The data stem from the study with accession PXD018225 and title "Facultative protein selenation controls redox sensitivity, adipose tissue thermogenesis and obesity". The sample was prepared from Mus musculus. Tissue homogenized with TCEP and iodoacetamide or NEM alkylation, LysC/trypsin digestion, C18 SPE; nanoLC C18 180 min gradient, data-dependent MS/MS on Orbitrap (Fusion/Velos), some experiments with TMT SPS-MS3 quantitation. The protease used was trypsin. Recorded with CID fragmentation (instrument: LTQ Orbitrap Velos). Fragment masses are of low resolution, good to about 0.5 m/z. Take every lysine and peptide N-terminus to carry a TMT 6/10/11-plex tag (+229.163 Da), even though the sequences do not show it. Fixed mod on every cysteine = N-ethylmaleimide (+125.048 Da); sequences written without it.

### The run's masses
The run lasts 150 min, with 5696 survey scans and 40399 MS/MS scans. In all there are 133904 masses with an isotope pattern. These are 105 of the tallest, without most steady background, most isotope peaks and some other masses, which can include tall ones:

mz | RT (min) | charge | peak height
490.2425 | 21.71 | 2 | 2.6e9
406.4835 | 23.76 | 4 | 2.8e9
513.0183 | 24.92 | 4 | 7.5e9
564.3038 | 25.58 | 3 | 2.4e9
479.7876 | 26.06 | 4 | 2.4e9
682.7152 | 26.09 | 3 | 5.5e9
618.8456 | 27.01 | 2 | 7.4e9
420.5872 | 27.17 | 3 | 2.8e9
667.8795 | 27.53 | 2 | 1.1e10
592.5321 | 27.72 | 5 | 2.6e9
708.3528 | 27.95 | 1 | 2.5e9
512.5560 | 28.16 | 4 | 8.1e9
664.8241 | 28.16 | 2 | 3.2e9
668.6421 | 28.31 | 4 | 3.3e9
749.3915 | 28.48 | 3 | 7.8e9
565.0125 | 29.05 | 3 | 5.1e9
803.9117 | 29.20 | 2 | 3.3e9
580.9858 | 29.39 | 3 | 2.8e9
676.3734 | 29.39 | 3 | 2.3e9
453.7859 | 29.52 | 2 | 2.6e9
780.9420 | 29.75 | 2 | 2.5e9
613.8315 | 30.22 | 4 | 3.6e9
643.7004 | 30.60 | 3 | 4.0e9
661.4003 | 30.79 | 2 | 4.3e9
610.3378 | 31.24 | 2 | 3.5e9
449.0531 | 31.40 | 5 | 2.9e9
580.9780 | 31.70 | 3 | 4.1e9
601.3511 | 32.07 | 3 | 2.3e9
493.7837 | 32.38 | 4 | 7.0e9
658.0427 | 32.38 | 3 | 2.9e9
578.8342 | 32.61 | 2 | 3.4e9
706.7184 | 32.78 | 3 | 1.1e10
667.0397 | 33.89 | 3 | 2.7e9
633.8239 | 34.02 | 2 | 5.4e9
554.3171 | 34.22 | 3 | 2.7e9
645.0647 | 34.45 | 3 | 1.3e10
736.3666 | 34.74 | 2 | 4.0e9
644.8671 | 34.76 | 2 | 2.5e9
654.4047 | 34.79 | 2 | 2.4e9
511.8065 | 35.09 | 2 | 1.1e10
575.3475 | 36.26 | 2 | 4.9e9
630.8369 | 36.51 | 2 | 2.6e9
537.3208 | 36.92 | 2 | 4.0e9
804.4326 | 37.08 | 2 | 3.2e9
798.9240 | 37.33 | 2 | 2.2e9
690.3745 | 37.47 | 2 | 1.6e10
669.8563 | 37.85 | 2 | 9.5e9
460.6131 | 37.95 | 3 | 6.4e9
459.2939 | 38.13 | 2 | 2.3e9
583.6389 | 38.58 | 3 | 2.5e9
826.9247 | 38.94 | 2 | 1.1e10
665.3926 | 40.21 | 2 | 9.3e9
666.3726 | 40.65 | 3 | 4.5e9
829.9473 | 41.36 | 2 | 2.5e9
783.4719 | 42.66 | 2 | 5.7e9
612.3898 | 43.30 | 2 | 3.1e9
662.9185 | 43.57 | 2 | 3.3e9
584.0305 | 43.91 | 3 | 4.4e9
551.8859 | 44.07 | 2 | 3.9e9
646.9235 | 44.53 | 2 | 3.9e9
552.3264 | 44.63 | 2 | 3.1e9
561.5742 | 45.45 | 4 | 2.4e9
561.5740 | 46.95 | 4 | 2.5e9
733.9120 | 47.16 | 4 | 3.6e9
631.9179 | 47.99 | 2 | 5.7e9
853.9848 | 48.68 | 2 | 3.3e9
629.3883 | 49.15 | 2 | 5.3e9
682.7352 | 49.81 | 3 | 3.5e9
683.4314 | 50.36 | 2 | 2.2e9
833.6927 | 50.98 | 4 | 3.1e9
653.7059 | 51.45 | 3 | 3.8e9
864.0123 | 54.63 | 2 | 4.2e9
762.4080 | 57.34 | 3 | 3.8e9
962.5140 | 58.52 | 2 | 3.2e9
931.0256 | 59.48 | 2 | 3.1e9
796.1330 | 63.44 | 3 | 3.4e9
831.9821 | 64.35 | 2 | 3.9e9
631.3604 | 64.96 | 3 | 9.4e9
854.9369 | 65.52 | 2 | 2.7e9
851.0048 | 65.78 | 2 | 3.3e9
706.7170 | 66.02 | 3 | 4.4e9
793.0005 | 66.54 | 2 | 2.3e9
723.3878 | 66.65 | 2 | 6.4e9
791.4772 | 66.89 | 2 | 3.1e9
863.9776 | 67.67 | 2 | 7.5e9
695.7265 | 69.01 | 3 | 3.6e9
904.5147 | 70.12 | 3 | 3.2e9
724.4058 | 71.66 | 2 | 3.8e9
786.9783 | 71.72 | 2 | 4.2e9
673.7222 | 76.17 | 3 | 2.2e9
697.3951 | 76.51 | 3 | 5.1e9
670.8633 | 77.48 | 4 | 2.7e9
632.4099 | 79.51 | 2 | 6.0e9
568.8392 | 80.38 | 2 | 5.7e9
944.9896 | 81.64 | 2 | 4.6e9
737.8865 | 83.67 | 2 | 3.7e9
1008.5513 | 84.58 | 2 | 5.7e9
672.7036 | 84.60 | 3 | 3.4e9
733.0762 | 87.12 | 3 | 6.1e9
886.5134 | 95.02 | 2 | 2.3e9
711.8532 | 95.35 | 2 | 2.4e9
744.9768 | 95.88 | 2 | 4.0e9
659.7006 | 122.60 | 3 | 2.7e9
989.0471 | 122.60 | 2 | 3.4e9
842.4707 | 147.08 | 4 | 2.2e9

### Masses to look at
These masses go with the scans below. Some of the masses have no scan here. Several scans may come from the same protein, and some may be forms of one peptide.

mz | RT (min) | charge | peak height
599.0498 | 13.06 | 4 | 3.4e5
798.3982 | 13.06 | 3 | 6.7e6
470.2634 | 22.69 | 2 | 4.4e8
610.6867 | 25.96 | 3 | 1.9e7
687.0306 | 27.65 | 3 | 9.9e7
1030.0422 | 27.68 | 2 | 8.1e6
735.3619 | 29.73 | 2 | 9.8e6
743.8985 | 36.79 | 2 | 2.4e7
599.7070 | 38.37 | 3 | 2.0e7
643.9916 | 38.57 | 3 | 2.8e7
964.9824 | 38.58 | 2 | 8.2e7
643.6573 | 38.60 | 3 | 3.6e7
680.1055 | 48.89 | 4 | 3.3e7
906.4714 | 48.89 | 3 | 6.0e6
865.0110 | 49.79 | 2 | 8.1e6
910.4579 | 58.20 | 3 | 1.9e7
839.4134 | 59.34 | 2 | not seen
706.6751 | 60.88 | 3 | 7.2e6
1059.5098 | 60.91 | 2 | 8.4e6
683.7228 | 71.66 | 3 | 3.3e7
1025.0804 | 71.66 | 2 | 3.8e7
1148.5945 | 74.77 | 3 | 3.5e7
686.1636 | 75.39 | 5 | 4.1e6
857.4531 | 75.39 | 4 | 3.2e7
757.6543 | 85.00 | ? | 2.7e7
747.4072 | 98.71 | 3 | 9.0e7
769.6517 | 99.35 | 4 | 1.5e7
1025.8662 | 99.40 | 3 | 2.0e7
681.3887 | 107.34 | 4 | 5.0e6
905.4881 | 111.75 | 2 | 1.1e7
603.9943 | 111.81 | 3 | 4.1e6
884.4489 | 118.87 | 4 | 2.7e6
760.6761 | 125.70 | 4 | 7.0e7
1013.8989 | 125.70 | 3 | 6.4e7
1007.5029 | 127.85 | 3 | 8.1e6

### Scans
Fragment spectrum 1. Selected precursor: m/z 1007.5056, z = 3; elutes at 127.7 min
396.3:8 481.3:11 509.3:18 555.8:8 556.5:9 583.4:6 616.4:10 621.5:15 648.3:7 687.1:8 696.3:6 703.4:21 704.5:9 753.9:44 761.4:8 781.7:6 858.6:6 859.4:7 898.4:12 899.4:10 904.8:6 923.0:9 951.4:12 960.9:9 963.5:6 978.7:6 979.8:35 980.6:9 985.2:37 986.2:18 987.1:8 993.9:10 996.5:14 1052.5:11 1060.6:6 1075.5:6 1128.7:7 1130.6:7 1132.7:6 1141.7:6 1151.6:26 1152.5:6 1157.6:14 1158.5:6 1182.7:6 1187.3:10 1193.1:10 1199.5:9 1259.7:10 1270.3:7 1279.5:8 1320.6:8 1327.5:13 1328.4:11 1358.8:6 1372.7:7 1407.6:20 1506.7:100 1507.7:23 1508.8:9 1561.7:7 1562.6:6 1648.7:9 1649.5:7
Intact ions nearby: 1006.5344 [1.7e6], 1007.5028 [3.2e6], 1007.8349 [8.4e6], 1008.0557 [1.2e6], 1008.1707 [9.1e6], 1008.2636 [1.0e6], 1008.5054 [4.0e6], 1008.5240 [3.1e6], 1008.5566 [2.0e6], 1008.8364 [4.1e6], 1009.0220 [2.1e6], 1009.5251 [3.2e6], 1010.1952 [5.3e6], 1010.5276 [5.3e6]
Sequences that fit:
  VSSISPGSTTLLSSFGAWDHICNMR (90%)
Source protein: Ubiquinone biosynthesis monooxygenase COQ6, mitochondrial (Coq6, Q8R1S0)
Annotated peaks:
| m/z | ion |
|---|---|
| 648.3 | y4 |
| 761.4 | y5 |
| 898.4 | y6 |
| 1199.5 | y8 |
| 1327.5 | y10 |
| 1561.7 | y12 |
| 1648.7 | y13 |
| 616.4 | b4 |
| 703.4 | b5 |
| 1372.7 | b12 |
| 1130.6 | b20²⁺ |
| 1187.3 | b21²⁺ |
| 1128.7 | b10-H2O |
| 979.8 | y16-H2O²⁺ or y16-NH3²⁺ |
| 1259.7 | b11 or y22²⁺ |
| 704.5 | b5 iso1 |
| 1328.4 | y10 iso1 |
| 1562.6 | y12 iso1 |
| 1649.5 | y13 iso1 |

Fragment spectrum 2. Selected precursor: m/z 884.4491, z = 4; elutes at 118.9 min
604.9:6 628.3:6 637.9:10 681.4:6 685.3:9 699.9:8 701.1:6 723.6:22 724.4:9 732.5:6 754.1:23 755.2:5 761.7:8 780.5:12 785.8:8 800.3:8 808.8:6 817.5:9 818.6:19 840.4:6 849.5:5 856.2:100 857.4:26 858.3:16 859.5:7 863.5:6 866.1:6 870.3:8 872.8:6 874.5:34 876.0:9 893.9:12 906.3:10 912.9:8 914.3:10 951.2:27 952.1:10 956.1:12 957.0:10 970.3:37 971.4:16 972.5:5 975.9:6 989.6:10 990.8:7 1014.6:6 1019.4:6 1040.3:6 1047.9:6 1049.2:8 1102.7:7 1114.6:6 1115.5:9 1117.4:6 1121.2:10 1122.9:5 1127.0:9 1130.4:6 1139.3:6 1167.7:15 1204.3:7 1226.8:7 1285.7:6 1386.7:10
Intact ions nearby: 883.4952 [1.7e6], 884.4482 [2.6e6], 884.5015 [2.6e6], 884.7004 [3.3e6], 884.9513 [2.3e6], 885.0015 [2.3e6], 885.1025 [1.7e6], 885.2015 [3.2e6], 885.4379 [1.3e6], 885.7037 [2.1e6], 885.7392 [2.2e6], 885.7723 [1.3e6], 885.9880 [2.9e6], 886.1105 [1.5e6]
Sequences that fit:
  LLHSPHQNVCEQAVWALGNIIGDGPQCR (95%)
Source protein: Importin subunit alpha-3 (Kpna4, O35343) (or a close relative)
Annotated peaks:
| m/z | ion |
|---|---|
| 685.3 | y5 |
| 800.3 | y6 |
| 970.3 | y8 |
| 956.1 | b14²⁺ |
| 637.9 | b14³⁺ |
| 1049.2 | b15²⁺ |
| 699.9 | b15³⁺ |
| 723.6 | b16³⁺ |
| 1226.8 | b19²⁺ |
| 856.2 | b20³⁺ |
| 951.2 | b23³⁺ |
| 1121.2 | b27³⁺ |
| 914.3 | b6 or y23-H2O³⁺ |
| 971.4 | y8 iso1 |

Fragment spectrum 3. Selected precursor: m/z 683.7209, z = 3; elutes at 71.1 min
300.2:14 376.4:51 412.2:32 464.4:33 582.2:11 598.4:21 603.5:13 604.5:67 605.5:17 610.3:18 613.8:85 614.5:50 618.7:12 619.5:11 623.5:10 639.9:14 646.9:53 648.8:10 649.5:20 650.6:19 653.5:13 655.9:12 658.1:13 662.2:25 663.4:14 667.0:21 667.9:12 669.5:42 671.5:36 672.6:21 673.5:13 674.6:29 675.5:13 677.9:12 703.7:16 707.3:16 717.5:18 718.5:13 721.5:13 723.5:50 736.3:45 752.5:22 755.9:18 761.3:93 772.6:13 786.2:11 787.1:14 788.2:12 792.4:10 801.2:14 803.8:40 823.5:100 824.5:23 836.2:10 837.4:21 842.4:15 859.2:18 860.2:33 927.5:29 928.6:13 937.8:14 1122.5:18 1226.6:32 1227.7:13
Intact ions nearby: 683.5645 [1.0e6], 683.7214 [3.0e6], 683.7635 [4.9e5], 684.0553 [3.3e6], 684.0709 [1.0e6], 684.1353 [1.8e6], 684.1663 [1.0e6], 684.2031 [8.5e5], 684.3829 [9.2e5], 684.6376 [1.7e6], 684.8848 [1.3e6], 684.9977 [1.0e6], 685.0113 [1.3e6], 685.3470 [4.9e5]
Sequences that fit:
  TPPGVAAPSDPLLCK (99%)
Source protein: RNA-binding motif, single-stranded-interacting protein 2 (Rbms2, Q8VC70)
Annotated peaks:
| m/z | ion |
|---|---|
| 376.4 | y1 |
| 604.5 | y2 |
| 717.5 | y3 |
| 927.5 | y5 |
| 464.4 | y5²⁺ |
| 1226.6 | y8 |
| 613.8 | y8²⁺ |
| 649.5 | y9²⁺ |
| 860.2 | y14²⁺ |
| 582.2 | b4 |
| 752.5 | b6 |
| 823.5 | b7 |
| 412.2 | b7²⁺ |
| 1122.5 | b10 |
| 610.3 | b11²⁺ |
| 667.0 | b12²⁺ |
| 723.5 | b13²⁺ |
| 837.4 | b14²⁺ |
| 658.1 | b12-H2O²⁺ |
| 677.9 | prec-H2O³⁺ |
| 605.5 | y2 iso1 |
| 824.5 | b7 iso1 |
| 928.6 | y5 iso1 |
| 1227.7 | y8 iso1 |

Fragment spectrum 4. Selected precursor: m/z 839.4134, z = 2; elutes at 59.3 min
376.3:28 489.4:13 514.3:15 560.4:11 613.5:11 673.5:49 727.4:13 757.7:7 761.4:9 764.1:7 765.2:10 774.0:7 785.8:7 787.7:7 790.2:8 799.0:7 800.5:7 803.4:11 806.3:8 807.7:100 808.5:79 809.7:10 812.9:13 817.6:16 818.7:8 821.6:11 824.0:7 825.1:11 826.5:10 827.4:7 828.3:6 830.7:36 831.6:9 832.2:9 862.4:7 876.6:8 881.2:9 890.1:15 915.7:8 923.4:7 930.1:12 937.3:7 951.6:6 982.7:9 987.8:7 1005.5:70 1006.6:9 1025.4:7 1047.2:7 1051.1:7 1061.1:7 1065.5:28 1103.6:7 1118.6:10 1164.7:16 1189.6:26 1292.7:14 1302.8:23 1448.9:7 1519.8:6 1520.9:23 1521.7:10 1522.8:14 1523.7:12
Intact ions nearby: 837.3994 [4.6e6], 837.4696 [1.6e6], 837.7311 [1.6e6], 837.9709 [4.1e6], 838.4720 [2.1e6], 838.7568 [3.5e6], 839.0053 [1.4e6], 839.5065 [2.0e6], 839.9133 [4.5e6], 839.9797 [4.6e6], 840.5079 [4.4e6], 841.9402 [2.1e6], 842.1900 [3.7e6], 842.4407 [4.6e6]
Sequences that fit: unassigned

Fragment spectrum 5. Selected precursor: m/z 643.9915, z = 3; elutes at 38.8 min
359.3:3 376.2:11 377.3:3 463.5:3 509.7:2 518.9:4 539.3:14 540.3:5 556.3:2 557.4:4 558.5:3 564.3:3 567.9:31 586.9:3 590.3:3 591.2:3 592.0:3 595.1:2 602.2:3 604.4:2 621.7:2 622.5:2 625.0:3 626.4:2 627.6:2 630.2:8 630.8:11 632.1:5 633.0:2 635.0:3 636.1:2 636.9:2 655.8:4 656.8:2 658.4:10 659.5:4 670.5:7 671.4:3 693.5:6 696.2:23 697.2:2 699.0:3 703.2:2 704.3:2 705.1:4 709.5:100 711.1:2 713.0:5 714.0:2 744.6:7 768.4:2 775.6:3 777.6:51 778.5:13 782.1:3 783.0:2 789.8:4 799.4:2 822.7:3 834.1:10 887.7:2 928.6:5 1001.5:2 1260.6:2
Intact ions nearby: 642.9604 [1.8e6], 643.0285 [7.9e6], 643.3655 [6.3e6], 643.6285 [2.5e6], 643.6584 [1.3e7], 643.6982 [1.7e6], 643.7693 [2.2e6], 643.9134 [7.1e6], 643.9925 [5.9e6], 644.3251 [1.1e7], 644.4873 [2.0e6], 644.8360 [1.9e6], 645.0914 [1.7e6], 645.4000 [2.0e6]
Sequences that fit:
  NNVTPDMEEMYK as its M+1 isotope (90%)
Source protein: a variant or close relative of Large ribosomal subunit protein uL18 (Rpl5, P47962)
Annotated peaks:
| m/z | ion |
|---|---|
| 376.2 | y1 |
| 539.3 | y2 |
| 670.5 | y3 |
| 928.6 | y5 |
| 557.4 | b3 |
| 658.4 | b4 |
| 696.2 | b10²⁺ |
| 777.6 | b11²⁺ |
| 359.3 | y1-NH3 |
| 377.3 | y1 iso1 |
| 659.5 | b4 iso1 |
| 671.4 | y3 iso1 |

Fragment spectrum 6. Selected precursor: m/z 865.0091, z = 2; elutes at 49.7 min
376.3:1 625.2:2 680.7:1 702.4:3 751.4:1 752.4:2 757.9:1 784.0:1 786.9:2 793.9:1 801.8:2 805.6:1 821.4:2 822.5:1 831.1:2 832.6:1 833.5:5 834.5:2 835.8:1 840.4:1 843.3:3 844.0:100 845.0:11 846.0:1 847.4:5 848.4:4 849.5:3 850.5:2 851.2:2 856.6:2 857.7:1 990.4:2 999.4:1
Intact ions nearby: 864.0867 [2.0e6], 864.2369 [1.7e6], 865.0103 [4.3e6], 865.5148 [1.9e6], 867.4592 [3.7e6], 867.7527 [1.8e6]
Sequences that fit: no reliable match

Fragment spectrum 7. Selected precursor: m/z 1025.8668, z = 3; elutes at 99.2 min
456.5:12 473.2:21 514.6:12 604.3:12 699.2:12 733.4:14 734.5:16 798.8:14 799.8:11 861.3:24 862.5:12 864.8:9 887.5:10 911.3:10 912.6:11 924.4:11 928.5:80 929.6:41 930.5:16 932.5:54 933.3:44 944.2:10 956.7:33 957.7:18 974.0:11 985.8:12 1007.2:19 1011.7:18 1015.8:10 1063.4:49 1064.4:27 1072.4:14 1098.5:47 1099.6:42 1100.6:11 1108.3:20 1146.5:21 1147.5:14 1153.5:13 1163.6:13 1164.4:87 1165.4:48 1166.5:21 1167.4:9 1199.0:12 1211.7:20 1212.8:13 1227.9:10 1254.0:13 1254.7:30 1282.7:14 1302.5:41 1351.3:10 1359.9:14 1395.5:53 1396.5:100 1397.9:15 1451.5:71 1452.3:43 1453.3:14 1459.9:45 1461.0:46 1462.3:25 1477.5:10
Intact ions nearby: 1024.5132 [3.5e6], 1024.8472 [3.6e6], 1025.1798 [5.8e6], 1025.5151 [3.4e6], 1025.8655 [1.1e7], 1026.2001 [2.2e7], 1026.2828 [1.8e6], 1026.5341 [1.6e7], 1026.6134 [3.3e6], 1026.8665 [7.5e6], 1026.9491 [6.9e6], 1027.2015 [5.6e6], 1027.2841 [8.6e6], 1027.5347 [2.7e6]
Sequences that fit:
  QDMEQAMTPSEMANALGLPALKDR (99%)
Source protein: ADP-ribosylation factor-like protein 1 (Arl1, P61211)
Annotated peaks:
| m/z | ion |
|---|---|
| 928.5 | y6 |
| 1098.5 | y8 |
| 1211.7 | y9 |
| 1282.7 | y10 |
| 734.5 | y12²⁺ |
| 864.8 | y14²⁺ |
| 956.7 | y16²⁺ |
| 1007.2 | y17²⁺ |
| 1072.4 | y18²⁺ |
| 1108.3 | y19²⁺ |
| 1302.5 | y22²⁺ |
| 1359.9 | y23²⁺ |
| 473.2 | b2 |
| 604.3 | b3 |
| 733.4 | b4 |
| 861.3 | b5 |
| 1063.4 | b7 |
| 1164.4 | b8 |
| 1477.5 | b11 |
| 1451.5 | b23²⁺ |
| 1146.5 | b8-H2O |
| 932.5 | b15²⁺ or b6 |
| 929.6 | y6 iso1 |
| 1064.4 | b7 iso1 |
| 1147.5 | b8-H2O iso1 |
| 1165.4 | b8 iso1 |
| 1212.8 | y9 iso1 |

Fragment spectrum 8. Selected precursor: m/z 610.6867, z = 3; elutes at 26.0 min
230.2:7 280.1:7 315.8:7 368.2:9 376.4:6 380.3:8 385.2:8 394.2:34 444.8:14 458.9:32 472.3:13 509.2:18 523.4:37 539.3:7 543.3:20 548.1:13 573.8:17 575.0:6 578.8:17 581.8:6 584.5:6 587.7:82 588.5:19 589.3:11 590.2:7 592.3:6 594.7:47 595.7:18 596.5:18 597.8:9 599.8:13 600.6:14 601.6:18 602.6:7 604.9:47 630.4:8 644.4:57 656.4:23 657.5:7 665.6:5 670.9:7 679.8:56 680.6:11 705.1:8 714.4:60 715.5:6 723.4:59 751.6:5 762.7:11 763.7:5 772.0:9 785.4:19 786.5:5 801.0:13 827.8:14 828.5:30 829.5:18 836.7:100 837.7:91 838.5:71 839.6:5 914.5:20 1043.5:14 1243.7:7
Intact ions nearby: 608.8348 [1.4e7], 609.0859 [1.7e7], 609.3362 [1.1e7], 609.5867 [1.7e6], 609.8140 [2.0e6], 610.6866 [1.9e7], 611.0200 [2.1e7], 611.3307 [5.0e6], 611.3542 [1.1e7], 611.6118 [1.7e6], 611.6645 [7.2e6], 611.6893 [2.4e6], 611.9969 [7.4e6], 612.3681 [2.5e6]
Sequences that fit:
  KAEEEELASPLR (99%)
Source protein: Latent-transforming growth factor beta-binding protein 2 (Ltbp2, E9QNQ3)
Annotated peaks:
| m/z | ion |
|---|---|
| 385.2 | y3 |
| 472.3 | y4 |
| 543.3 | y5 |
| 656.4 | y6 |
| 785.4 | y7 |
| 914.5 | y8 |
| 1043.5 | y9 |
| 1243.7 | y11 |
| 394.2 | b3²⁺ |
| 458.9 | b4²⁺ |
| 523.4 | b5²⁺ |
| 587.7 | b6²⁺ |
| 644.4 | b7²⁺ |
| 679.8 | b8²⁺ |
| 723.4 | b9²⁺ |
| 772.0 | b10²⁺ |
| 828.5 | b11²⁺ |
| 368.2 | y3-NH3 |
| 578.8 | b6-H2O²⁺ |
| 670.9 | b8-H2O²⁺ |
| 714.4 | b9-H2O²⁺ |
| 630.4 | a2 |
| 604.9 | prec-H2O³⁺ |
| 657.5 | y6 iso1 |
| 786.5 | y7 iso1 |

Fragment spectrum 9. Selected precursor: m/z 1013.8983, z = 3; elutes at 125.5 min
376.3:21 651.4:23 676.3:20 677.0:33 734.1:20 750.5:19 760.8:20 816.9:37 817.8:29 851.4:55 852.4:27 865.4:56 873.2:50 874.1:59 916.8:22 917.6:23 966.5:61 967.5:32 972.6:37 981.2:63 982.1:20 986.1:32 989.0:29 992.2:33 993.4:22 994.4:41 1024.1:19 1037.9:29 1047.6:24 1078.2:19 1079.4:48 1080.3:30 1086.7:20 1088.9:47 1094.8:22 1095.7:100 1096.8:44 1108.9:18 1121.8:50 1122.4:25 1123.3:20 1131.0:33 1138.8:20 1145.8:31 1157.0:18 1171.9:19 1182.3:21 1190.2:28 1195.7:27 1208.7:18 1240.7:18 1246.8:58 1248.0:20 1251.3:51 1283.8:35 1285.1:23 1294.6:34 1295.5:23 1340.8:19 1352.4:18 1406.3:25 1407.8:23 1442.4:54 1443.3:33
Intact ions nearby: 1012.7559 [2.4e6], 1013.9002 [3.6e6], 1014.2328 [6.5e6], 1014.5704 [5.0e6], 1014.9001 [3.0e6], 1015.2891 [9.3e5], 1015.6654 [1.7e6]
Sequences that fit:
  MIFEDEKPALLSQIDAEFQK (99%)
Source protein: Cytoskeleton-associated protein 5 (Ckap5, A2AGT5)
Annotated peaks:
| m/z | ion |
|---|---|
| 376.3 | y1 |
| 651.4 | y3 |
| 851.4 | y5 |
| 966.5 | y6 |
| 1079.4 | y7 |
| 1294.6 | y9 |
| 1407.8 | y10 |
| 1024.1 | y14²⁺ |
| 1145.8 | y16²⁺ |
| 1283.8 | y18²⁺ |
| 865.4 | b5 |
| 994.4 | b6 |
| 676.3 | b7²⁺ |
| 816.9 | b10²⁺ |
| 873.2 | b11²⁺ |
| 916.8 | b12²⁺ |
| 981.2 | b13²⁺ |
| 1037.9 | b14²⁺ |
| 1131.0 | b16²⁺ |
| 760.8 | y11²⁺ or b9²⁺ |
| 852.4 | y5 iso1 |
| 967.5 | y6 iso1 |
| 1080.3 | y7 iso1 |
| 1295.5 | y9 iso1 |

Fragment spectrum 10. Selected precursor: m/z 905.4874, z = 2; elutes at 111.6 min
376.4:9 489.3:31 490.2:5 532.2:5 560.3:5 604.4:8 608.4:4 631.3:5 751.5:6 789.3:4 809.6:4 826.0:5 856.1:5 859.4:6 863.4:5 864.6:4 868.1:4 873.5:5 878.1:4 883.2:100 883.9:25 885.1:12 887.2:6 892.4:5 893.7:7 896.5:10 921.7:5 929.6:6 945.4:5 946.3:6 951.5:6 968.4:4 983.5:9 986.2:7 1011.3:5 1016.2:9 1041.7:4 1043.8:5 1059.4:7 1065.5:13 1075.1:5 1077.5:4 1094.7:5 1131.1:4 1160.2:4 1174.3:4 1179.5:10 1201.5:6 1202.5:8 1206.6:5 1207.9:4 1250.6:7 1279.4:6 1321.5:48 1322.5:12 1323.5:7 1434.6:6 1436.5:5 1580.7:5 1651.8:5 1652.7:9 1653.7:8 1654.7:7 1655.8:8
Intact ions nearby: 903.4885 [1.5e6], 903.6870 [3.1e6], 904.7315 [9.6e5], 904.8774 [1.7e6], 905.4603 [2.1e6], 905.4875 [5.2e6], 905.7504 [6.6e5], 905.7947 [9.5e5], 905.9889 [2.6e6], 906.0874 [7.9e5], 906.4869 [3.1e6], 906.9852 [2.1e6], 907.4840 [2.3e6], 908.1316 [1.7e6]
Sequences that fit:
  GSWACSIFDLK (99%)
Source protein: Dedicator of cytokinesis protein 7 (Dock7, Q8R1A4)
Annotated peaks:
| m/z | ion |
|---|---|
| 376.4 | y1 |
| 489.3 | y2 |
| 604.4 | y3 |
| 751.5 | y4 |
| 951.5 | y6 |
| 1179.5 | y7 |
| 1250.6 | y8 |
| 560.3 | b3 |
| 631.3 | b4 |
| 859.4 | b5 |
| 946.3 | b6 |
| 1059.4 | b7 |
| 1206.6 | b8 |
| 1321.5 | b9 |
| 1434.6 | b10 |
| 532.2 | a3 |
| 896.5 | prec-H2O²⁺ |
| 490.2 | y2 iso1 |
| 1322.5 | b9 iso1 |

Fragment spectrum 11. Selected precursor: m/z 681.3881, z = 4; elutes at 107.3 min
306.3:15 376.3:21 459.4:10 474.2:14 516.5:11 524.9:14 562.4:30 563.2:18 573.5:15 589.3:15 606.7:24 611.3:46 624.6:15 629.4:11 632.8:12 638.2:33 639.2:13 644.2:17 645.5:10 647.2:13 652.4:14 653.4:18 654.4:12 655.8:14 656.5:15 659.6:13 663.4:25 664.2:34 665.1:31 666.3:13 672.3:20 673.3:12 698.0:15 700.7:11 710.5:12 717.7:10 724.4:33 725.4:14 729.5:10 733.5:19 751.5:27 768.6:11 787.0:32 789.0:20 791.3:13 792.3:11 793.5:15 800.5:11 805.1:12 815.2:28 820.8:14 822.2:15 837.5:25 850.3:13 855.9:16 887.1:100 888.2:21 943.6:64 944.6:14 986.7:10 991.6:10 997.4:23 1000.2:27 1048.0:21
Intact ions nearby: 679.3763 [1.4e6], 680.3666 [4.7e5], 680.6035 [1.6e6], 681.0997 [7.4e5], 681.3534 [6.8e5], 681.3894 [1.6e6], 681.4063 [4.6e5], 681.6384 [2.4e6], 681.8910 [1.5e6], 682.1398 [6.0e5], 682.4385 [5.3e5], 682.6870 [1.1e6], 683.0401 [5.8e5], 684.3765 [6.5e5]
Sequences that fit:
  LSIMKDEPEAAELILHDALR (99%)
Source protein: Tetratricopeptide repeat protein 19, mitochondrial (Ttc19, Q8CC21)
Annotated peaks:
| m/z | ion |
|---|---|
| 474.2 | y4 |
| 611.3 | y5 |
| 724.4 | y6 |
| 837.5 | y7 |
| 516.5 | b5²⁺ |
| 638.2 | b7²⁺ |
| 751.5 | b9²⁺ |
| 787.0 | b10²⁺ |
| 887.1 | b12²⁺ |
| 943.6 | b13²⁺ |
| 1000.2 | b14²⁺ |
| 789.0 | y14²⁺ or b17³⁺ |
| 725.4 | y6 iso1 |

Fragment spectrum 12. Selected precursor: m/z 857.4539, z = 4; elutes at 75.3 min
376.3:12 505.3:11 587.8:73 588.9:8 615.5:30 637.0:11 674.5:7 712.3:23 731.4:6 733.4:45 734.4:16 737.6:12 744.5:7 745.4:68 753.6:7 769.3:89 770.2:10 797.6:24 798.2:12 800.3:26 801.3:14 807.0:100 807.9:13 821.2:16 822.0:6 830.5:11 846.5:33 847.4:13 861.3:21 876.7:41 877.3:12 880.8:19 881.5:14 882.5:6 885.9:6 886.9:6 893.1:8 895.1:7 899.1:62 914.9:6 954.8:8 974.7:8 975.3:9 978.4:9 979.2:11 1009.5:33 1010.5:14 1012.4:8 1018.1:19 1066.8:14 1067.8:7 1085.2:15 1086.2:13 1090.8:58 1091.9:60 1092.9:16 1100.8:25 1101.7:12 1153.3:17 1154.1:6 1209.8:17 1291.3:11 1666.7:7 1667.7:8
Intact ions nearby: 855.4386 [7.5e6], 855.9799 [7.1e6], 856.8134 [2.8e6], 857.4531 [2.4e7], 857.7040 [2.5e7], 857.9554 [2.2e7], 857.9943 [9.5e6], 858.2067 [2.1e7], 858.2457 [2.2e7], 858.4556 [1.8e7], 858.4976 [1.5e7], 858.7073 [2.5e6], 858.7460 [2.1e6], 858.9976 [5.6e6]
Sequences that fit:
  YYEDMKKDFPEGNIYLCEK (99%)
Source protein: Lipid droplet-associated hydrolase (Ldah, A0AAR0Q0P9)
Annotated peaks:
| m/z | ion |
|---|---|
| 376.3 | y1 |
| 505.3 | y2 |
| 733.4 | y3 |
| 846.5 | y4 |
| 1009.5 | y5 |
| 1666.7 | y11 |
| 876.7 | y15³⁺ |
| 914.9 | y16³⁺ |
| 800.3 | b4 |
| 954.8 | b9²⁺ |
| 637.0 | b9³⁺ |
| 731.4 | b12³⁺ |
| 1153.3 | b13²⁺ |
| 769.3 | b13³⁺ |
| 1209.8 | b14²⁺ |
| 807.0 | b14³⁺ |
| 1291.3 | b15²⁺ |
| 861.3 | b15³⁺ |
| 899.1 | b16³⁺ |
| 1018.1 | b18³⁺ |
| 712.3 | y9²⁺ or b11³⁺ |
| 734.4 | y3 iso1 |
| 801.3 | b4 iso1 |
| 847.4 | y4 iso1 |
| 1010.5 | y5 iso1 |
| 1667.7 | y11 iso1 |

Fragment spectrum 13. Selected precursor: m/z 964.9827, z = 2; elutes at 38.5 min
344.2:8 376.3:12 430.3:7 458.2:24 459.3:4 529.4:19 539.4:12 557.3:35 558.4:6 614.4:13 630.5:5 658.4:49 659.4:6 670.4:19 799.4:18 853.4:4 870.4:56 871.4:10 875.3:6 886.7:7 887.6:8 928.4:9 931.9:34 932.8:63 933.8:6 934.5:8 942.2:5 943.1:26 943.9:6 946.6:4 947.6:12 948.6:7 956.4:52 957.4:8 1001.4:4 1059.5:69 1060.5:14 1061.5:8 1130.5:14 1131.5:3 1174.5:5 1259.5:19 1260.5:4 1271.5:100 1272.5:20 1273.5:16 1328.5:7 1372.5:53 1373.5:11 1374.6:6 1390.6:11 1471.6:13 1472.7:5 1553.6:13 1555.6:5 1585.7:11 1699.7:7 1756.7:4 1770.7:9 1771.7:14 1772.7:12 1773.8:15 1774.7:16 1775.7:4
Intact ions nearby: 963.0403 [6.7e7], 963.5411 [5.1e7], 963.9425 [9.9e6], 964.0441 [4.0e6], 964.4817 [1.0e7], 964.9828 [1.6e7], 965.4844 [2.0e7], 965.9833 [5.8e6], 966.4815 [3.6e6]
Sequences that fit:
  NNVTPDMEEMYK (99%)
Source protein: a variant or close relative of Large ribosomal subunit protein uL18 (Rpl5, P47962)
Annotated peaks:
| m/z | ion |
|---|---|
| 376.3 | y1 |
| 670.4 | y3 |
| 799.4 | y4 |
| 928.4 | y5 |
| 1059.5 | y6 |
| 1174.5 | y7 |
| 1271.5 | y8 |
| 1372.5 | y9 |
| 1471.6 | y10 |
| 1585.7 | y11 |
| 344.2 | b1 |
| 458.2 | b2 |
| 557.3 | b3 |
| 658.4 | b4 |
| 870.4 | b6 |
| 1001.4 | b7 |
| 1130.5 | b8 |
| 1259.5 | b9 |
| 1390.6 | b10 |
| 1553.6 | b11 |
| 853.4 | b6-NH3 |
| 430.3 | a2 |
| 529.4 | a3 |
| 630.5 | a4 |
| 539.4 | y2 or b3-H2O |
| 956.4 | prec-H2O²⁺ |
| 459.3 | b2 iso1 |
| 558.4 | b3 iso1 |
| 659.4 | b4 iso1 |
| 871.4 | b6 iso1 |
| 1060.5 | y6 iso1 |
| 1131.5 | b8 iso1 |
| 1260.5 | b9 iso1 |
| 1272.5 | y8 iso1 |
| 1472.7 | y10 iso1 |

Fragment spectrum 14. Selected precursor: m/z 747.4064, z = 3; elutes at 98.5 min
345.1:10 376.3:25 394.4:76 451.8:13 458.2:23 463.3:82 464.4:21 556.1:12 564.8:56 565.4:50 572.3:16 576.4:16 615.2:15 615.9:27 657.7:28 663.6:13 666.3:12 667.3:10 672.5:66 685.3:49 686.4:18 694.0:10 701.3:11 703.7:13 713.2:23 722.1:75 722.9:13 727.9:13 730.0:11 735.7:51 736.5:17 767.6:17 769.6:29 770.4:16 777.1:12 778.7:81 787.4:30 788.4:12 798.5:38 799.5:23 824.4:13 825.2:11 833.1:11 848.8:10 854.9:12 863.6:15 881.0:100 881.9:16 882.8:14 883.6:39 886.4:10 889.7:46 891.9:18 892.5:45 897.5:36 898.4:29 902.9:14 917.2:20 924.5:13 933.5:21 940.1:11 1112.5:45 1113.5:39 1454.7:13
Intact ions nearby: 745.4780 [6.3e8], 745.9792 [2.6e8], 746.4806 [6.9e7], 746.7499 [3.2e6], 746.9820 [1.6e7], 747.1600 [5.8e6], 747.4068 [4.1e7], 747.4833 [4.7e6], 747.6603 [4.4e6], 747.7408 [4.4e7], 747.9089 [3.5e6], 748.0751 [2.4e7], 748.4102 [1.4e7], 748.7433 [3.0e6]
Sequences that fit: not identified

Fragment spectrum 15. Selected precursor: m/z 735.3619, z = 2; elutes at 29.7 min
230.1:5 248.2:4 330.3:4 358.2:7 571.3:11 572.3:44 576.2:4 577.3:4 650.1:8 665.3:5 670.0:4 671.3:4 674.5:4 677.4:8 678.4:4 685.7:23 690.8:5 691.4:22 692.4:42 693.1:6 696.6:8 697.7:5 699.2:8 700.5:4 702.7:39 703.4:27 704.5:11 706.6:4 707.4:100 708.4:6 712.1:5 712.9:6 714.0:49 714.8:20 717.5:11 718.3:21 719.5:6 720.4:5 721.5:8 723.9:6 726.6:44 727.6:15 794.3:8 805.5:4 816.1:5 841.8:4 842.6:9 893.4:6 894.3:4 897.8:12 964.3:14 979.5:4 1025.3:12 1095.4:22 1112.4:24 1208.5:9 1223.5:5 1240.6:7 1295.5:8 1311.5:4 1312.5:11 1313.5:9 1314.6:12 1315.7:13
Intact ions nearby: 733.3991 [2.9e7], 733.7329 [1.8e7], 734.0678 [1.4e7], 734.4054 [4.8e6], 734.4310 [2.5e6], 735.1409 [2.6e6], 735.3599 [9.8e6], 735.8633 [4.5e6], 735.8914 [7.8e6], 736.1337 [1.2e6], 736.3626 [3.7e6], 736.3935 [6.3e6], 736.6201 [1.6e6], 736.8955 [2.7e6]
Sequences that fit:
  QSGYCAMISR (90%)
Source protein: Complex I intermediate-associated protein 30, mitochondrial (Ndufaf1, Q9CWX2)
Annotated peaks:
| m/z | ion |
|---|---|
| 577.3 | y5 |
| 1025.3 | y8 |
| 1112.4 | y9 |
| 358.2 | b1 |
| 665.3 | b4 |
| 893.4 | b5 |
| 964.3 | b6 |
| 1095.4 | b7 |
| 1208.5 | b8 |
| 1295.5 | b9 |
| 330.3 | a1 |
| 726.6 | prec-H2O²⁺ |
| 894.3 | b5 iso1 |

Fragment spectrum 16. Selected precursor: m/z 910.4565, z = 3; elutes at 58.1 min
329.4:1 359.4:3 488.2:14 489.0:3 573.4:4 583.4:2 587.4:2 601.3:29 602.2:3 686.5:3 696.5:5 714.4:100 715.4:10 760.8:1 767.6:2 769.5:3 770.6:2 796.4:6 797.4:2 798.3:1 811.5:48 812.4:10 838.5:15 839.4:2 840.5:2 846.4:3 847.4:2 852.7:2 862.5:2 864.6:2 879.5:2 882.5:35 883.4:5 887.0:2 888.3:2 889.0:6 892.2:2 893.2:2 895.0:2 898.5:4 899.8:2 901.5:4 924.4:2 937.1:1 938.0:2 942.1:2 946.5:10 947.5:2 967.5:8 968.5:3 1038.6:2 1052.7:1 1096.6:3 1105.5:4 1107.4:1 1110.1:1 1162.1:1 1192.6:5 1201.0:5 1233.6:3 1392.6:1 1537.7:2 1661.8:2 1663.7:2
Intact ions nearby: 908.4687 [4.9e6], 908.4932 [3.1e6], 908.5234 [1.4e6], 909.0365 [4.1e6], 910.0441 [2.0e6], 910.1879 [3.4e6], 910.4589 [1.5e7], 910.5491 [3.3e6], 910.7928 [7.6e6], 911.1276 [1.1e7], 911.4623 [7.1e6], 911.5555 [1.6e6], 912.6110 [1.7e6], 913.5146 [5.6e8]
Sequences that fit:
  EPDAPVPGLSPSEWNQPAQGNPGR (90%)
Source protein: Latent-transforming growth factor beta-binding protein 2 (Ltbp2, E9QNQ3)
Annotated peaks:
| m/z | ion |
|---|---|
| 796.4 | y8 |
| 1038.6 | y10 |
| 1537.7 | y14 |
| 769.5 | y14²⁺ |
| 946.5 | y18²⁺ |
| 359.4 | b1 |
| 838.5 | b6 |
| 1105.5 | b9 |
| 1192.6 | b10 |
| 846.4 | b14²⁺ |
| 967.5 | b16²⁺ |
| 1201.0 | b21²⁺ |
| 889.0 | y17-H2O²⁺ |
| 797.4 | y8 iso1 |
| 839.4 | b6 iso1 |

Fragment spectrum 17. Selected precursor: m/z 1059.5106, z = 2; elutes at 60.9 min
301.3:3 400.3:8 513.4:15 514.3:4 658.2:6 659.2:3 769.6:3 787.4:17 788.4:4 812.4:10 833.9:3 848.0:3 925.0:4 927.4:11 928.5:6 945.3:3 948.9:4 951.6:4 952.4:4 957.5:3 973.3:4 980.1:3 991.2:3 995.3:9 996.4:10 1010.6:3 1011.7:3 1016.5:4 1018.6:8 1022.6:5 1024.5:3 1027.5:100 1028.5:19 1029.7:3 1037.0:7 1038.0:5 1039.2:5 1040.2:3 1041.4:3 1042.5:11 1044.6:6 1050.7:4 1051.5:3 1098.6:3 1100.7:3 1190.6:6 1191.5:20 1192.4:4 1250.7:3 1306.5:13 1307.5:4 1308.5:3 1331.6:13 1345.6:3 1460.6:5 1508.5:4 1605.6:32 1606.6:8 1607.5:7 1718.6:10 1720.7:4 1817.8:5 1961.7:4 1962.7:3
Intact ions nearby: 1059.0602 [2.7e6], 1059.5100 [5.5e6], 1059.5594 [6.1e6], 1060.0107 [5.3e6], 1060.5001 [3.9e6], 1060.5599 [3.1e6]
Sequences that fit:
  AVLPSDDFAADESCAPR (99%)
Source protein: KICSTOR complex protein SZT2 (Szt2, A2A9C3)
Annotated peaks:
| m/z | ion |
|---|---|
| 658.2 | y5 |
| 787.4 | y6 |
| 973.3 | y8 |
| 1191.5 | y10 |
| 1306.5 | y11 |
| 1508.5 | y13 |
| 1605.6 | y14 |
| 1718.6 | y15 |
| 1817.8 | y16 |
| 301.3 | b1 |
| 400.3 | b2 |
| 513.4 | b3 |
| 812.4 | b6 |
| 927.4 | b7 |
| 1331.6 | b11 |
| 1460.6 | b12 |
| 1027.5 | y9-NH3 |
| 1050.7 | prec-H2O²⁺ |
| 514.3 | b3 iso1 |
| 659.2 | y5 iso1 |
| 788.4 | y6 iso1 |
| 928.5 | b7 iso1 |
| 1028.5 | y9-NH3 iso1 |
| 1192.4 | y10 iso1 |
| 1307.5 | y11 iso1 |
| 1606.6 | y14 iso1 |

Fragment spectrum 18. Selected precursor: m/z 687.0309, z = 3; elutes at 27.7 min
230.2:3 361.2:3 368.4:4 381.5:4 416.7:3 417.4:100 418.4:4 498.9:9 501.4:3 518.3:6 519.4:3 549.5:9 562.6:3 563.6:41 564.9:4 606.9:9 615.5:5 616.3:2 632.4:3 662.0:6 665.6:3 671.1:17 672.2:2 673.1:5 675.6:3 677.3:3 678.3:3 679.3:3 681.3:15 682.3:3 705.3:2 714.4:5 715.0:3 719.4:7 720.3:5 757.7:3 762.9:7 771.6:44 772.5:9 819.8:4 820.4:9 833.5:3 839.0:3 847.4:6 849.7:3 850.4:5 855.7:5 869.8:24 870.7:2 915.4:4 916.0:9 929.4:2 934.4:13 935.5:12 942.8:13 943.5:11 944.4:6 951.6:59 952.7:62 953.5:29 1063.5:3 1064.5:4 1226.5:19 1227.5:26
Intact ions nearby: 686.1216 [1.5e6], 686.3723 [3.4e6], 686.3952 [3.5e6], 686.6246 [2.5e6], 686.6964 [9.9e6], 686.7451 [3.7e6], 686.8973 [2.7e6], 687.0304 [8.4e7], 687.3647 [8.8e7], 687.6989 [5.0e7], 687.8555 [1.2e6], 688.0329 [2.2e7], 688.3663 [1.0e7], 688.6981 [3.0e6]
Sequences that fit:
  MKDYESQSNPVFR (99%)
Source protein: Chloride channel CLIC-like protein 1 (Clcc1, Q99LI2)
Annotated peaks:
| m/z | ion |
|---|---|
| 518.3 | y4 |
| 632.4 | y5 |
| 719.4 | y6 |
| 847.4 | y7 |
| 934.4 | y8 |
| 1063.5 | y9 |
| 1226.5 | y10 |
| 361.2 | b1 |
| 833.5 | b3 |
| 417.4 | b3²⁺ |
| 498.9 | b4²⁺ |
| 563.6 | b5²⁺ |
| 606.9 | b6²⁺ |
| 671.1 | b7²⁺ |
| 714.4 | b8²⁺ |
| 771.6 | b9²⁺ |
| 869.8 | b11²⁺ |
| 942.8 | b12²⁺ |
| 681.3 | prec-H2O³⁺ |
| 519.4 | y4 iso1 |

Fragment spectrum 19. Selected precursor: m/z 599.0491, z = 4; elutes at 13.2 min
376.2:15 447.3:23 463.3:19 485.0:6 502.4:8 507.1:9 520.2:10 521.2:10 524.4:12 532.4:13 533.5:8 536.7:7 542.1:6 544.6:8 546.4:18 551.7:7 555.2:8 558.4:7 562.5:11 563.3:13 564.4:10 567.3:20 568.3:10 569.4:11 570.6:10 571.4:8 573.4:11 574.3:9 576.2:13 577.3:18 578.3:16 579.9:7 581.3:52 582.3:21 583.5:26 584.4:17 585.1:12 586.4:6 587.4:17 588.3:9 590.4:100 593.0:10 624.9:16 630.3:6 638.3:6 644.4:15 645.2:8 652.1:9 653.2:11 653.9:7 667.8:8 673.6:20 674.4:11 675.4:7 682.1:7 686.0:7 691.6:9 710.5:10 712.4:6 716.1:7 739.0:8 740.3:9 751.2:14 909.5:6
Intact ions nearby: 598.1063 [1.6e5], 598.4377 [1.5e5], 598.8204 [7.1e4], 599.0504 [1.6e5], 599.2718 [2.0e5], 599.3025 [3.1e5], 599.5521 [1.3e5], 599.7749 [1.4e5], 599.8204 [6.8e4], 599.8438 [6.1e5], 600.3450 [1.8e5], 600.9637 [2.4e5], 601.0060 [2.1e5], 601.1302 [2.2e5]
Sequences that fit:
  NSTPNSSGGGGGGSGGNDQLSK (99%)
Source protein: RNA-binding motif, single-stranded-interacting protein 2 (Rbms2, Q8VC70)
Annotated peaks:
| m/z | ion |
|---|---|
| 376.2 | y1 |
| 463.3 | y2 |
| 576.2 | y3 |
| 624.9 | y11²⁺ |
| 710.5 | y14²⁺ |
| 739.0 | y15²⁺ |
| 573.4 | b11²⁺ |
| 630.3 | b13²⁺ |
| 909.5 | b19²⁺ |
| 558.4 | y3-H2O |

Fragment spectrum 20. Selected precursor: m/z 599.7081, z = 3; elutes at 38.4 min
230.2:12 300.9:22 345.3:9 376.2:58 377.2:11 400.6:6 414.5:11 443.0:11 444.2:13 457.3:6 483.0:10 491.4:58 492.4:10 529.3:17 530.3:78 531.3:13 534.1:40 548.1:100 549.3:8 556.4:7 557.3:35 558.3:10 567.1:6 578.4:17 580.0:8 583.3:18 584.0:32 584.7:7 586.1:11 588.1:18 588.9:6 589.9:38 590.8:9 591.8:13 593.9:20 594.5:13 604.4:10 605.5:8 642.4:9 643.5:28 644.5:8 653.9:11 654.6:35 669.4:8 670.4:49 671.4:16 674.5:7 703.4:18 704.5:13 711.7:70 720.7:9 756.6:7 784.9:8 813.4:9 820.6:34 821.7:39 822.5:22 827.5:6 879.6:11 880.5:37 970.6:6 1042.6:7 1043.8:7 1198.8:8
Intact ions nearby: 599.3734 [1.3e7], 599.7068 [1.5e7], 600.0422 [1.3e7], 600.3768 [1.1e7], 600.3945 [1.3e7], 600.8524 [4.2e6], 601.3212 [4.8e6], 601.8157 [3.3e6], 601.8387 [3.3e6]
Sequences that fit:
  VRDVQGPLVLDK (99%)
Source protein: Complex I intermediate-associated protein 30, mitochondrial (Ndufaf1, Q9CWX2)
Annotated peaks:
| m/z | ion |
|---|---|
| 376.2 | y1 |
| 604.4 | y3 |
| 703.4 | y4 |
| 970.6 | y7 |
| 300.9 | b3²⁺ |
| 827.5 | b5 |
| 414.5 | b5²⁺ |
| 443.0 | b6²⁺ |
| 548.1 | b8²⁺ |
| 653.9 | b10²⁺ |
| 711.7 | b11²⁺ |
| 583.3 | b3-NH3 |
| 491.4 | y2 or b7²⁺ |
| 593.9 | prec-H2O³⁺ |
| 377.2 | y1 iso1 |

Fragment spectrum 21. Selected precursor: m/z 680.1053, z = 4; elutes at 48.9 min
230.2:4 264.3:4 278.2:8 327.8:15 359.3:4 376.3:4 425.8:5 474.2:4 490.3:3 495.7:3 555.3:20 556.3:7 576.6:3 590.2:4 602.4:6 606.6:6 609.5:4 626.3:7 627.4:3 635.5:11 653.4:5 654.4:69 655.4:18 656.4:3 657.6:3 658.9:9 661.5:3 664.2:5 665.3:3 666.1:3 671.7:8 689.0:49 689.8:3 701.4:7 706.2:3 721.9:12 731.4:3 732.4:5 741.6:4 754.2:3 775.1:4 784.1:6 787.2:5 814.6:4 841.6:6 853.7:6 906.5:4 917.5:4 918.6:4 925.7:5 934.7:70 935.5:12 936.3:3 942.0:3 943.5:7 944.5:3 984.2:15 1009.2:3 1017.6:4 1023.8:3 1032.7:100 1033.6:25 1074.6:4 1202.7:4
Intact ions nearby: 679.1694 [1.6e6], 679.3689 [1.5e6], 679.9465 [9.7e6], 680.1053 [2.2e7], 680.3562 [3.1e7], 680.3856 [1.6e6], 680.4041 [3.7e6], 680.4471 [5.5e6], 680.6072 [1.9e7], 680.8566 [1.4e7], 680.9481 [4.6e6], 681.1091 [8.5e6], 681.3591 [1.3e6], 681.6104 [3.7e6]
Sequences that fit:
  STHVPVGEDQVQHMELVQDLAR (99%)
Source protein: Tryptophan--tRNA ligase, mitochondrial (Wars2, Q9CYK1)
Annotated peaks:
| m/z | ion |
|---|---|
| 359.3 | y3 |
| 602.4 | y5 |
| 701.4 | y6 |
| 814.6 | y7 |
| 943.5 | y8 |
| 1074.6 | y9 |
| 784.1 | y13²⁺ |
| 841.6 | y14²⁺ |
| 934.7 | y16²⁺ |
| 984.2 | y17²⁺ |
| 1032.7 | y18²⁺ |
| 689.0 | y18³⁺ |
| 721.9 | y19³⁺ |
| 555.3 | b3 |
| 278.2 | b3²⁺ |
| 654.4 | b4 |
| 327.8 | b4²⁺ |
| 635.5 | b15³⁺ |
| 556.3 | b3 iso1 |
| 655.4 | b4 iso1 |
| 944.5 | y8 iso1 |

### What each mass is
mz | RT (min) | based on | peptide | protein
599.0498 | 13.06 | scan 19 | NSTPNSSGGGGGGSGGNDQLSK | Rbms2
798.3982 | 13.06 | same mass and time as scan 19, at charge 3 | NSTPNSSGGGGGGSGGNDQLSK | Rbms2
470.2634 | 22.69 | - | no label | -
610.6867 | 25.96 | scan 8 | KAEEEELASPLR | Ltbp2
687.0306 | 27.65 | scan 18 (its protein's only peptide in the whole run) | MKDYESQSNPVFR | Clcc1 (rests on one peptide)
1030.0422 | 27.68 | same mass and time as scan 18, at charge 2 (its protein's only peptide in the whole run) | MKDYESQSNPVFR | Clcc1 (rests on one peptide)
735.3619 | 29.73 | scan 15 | QSGYCAMISR | Ndufaf1
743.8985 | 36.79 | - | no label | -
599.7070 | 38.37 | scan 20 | VRDVQGPLVLDK | Ndufaf1
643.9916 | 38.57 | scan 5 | NNVTPDMEEMYK as its M+1 isotope | a variant or close relative of Rpl5
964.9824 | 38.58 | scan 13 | NNVTPDMEEMYK | a variant or close relative of Rpl5
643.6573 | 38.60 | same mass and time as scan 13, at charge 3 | NNVTPDMEEMYK | a variant or close relative of Rpl5
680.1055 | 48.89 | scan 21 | STHVPVGEDQVQHMELVQDLAR | Wars2
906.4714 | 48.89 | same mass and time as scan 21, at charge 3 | STHVPVGEDQVQHMELVQDLAR | Wars2
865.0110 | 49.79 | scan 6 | no label | -
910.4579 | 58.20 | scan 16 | EPDAPVPGLSPSEWNQPAQGNPGR | Ltbp2
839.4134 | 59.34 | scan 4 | no label | -
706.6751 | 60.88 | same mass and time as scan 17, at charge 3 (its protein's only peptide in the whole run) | AVLPSDDFAADESCAPR | Szt2 (rests on one peptide)
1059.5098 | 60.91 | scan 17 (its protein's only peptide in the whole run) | AVLPSDDFAADESCAPR | Szt2 (rests on one peptide)
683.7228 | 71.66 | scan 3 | TPPGVAAPSDPLLCK | Rbms2
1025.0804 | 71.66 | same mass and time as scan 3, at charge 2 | TPPGVAAPSDPLLCK | Rbms2
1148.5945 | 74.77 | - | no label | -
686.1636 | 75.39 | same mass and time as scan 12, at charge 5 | YYEDMKKDFPEGNIYLCEK | Ldah
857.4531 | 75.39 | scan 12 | YYEDMKKDFPEGNIYLCEK | Ldah
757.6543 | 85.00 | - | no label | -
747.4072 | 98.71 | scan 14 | no label | -
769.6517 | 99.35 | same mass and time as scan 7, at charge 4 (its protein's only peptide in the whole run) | QDMEQAMTPSEMANALGLPALKDR | Arl1 (rests on one peptide)
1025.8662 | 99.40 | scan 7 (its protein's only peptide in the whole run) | QDMEQAMTPSEMANALGLPALKDR | Arl1 (rests on one peptide)
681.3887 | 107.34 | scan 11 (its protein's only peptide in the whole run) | LSIMKDEPEAAELILHDALR | Ttc19 (rests on one peptide)
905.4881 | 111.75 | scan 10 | GSWACSIFDLK | Dock7
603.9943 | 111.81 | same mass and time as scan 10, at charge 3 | GSWACSIFDLK | Dock7
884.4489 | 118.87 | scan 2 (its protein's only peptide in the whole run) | LLHSPHQNVCEQAVWALGNIIGDGPQCR | Kpna4 (or a close relative) (rests on one peptide)
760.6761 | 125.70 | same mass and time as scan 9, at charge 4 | MIFEDEKPALLSQIDAEFQK | Ckap5
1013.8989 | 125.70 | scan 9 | MIFEDEKPALLSQIDAEFQK | Ckap5
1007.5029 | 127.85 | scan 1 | VSSISPGSTTLLSSFGAWDHICNMR | Coq6

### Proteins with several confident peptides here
- Scans 3 and 19: 2 peptides of RNA-binding motif, single-stranded-interacting protein 2 (Rbms2, Q8VC70). These scans cover residues 36-57 and 204-218 of its 383 residues.
- Scans 8 and 16: 2 peptides of Latent-transforming growth factor beta-binding protein 2 (Ltbp2, E9QNQ3). These scans cover residues 74-97 and 727-738 of its 1809 residues.
- Scans 15 and 20: 2 peptides of Complex I intermediate-associated protein 30, mitochondrial (Ndufaf1, Q9CWX2). These scans cover residues 180-189 and 268-279 of its 328 residues.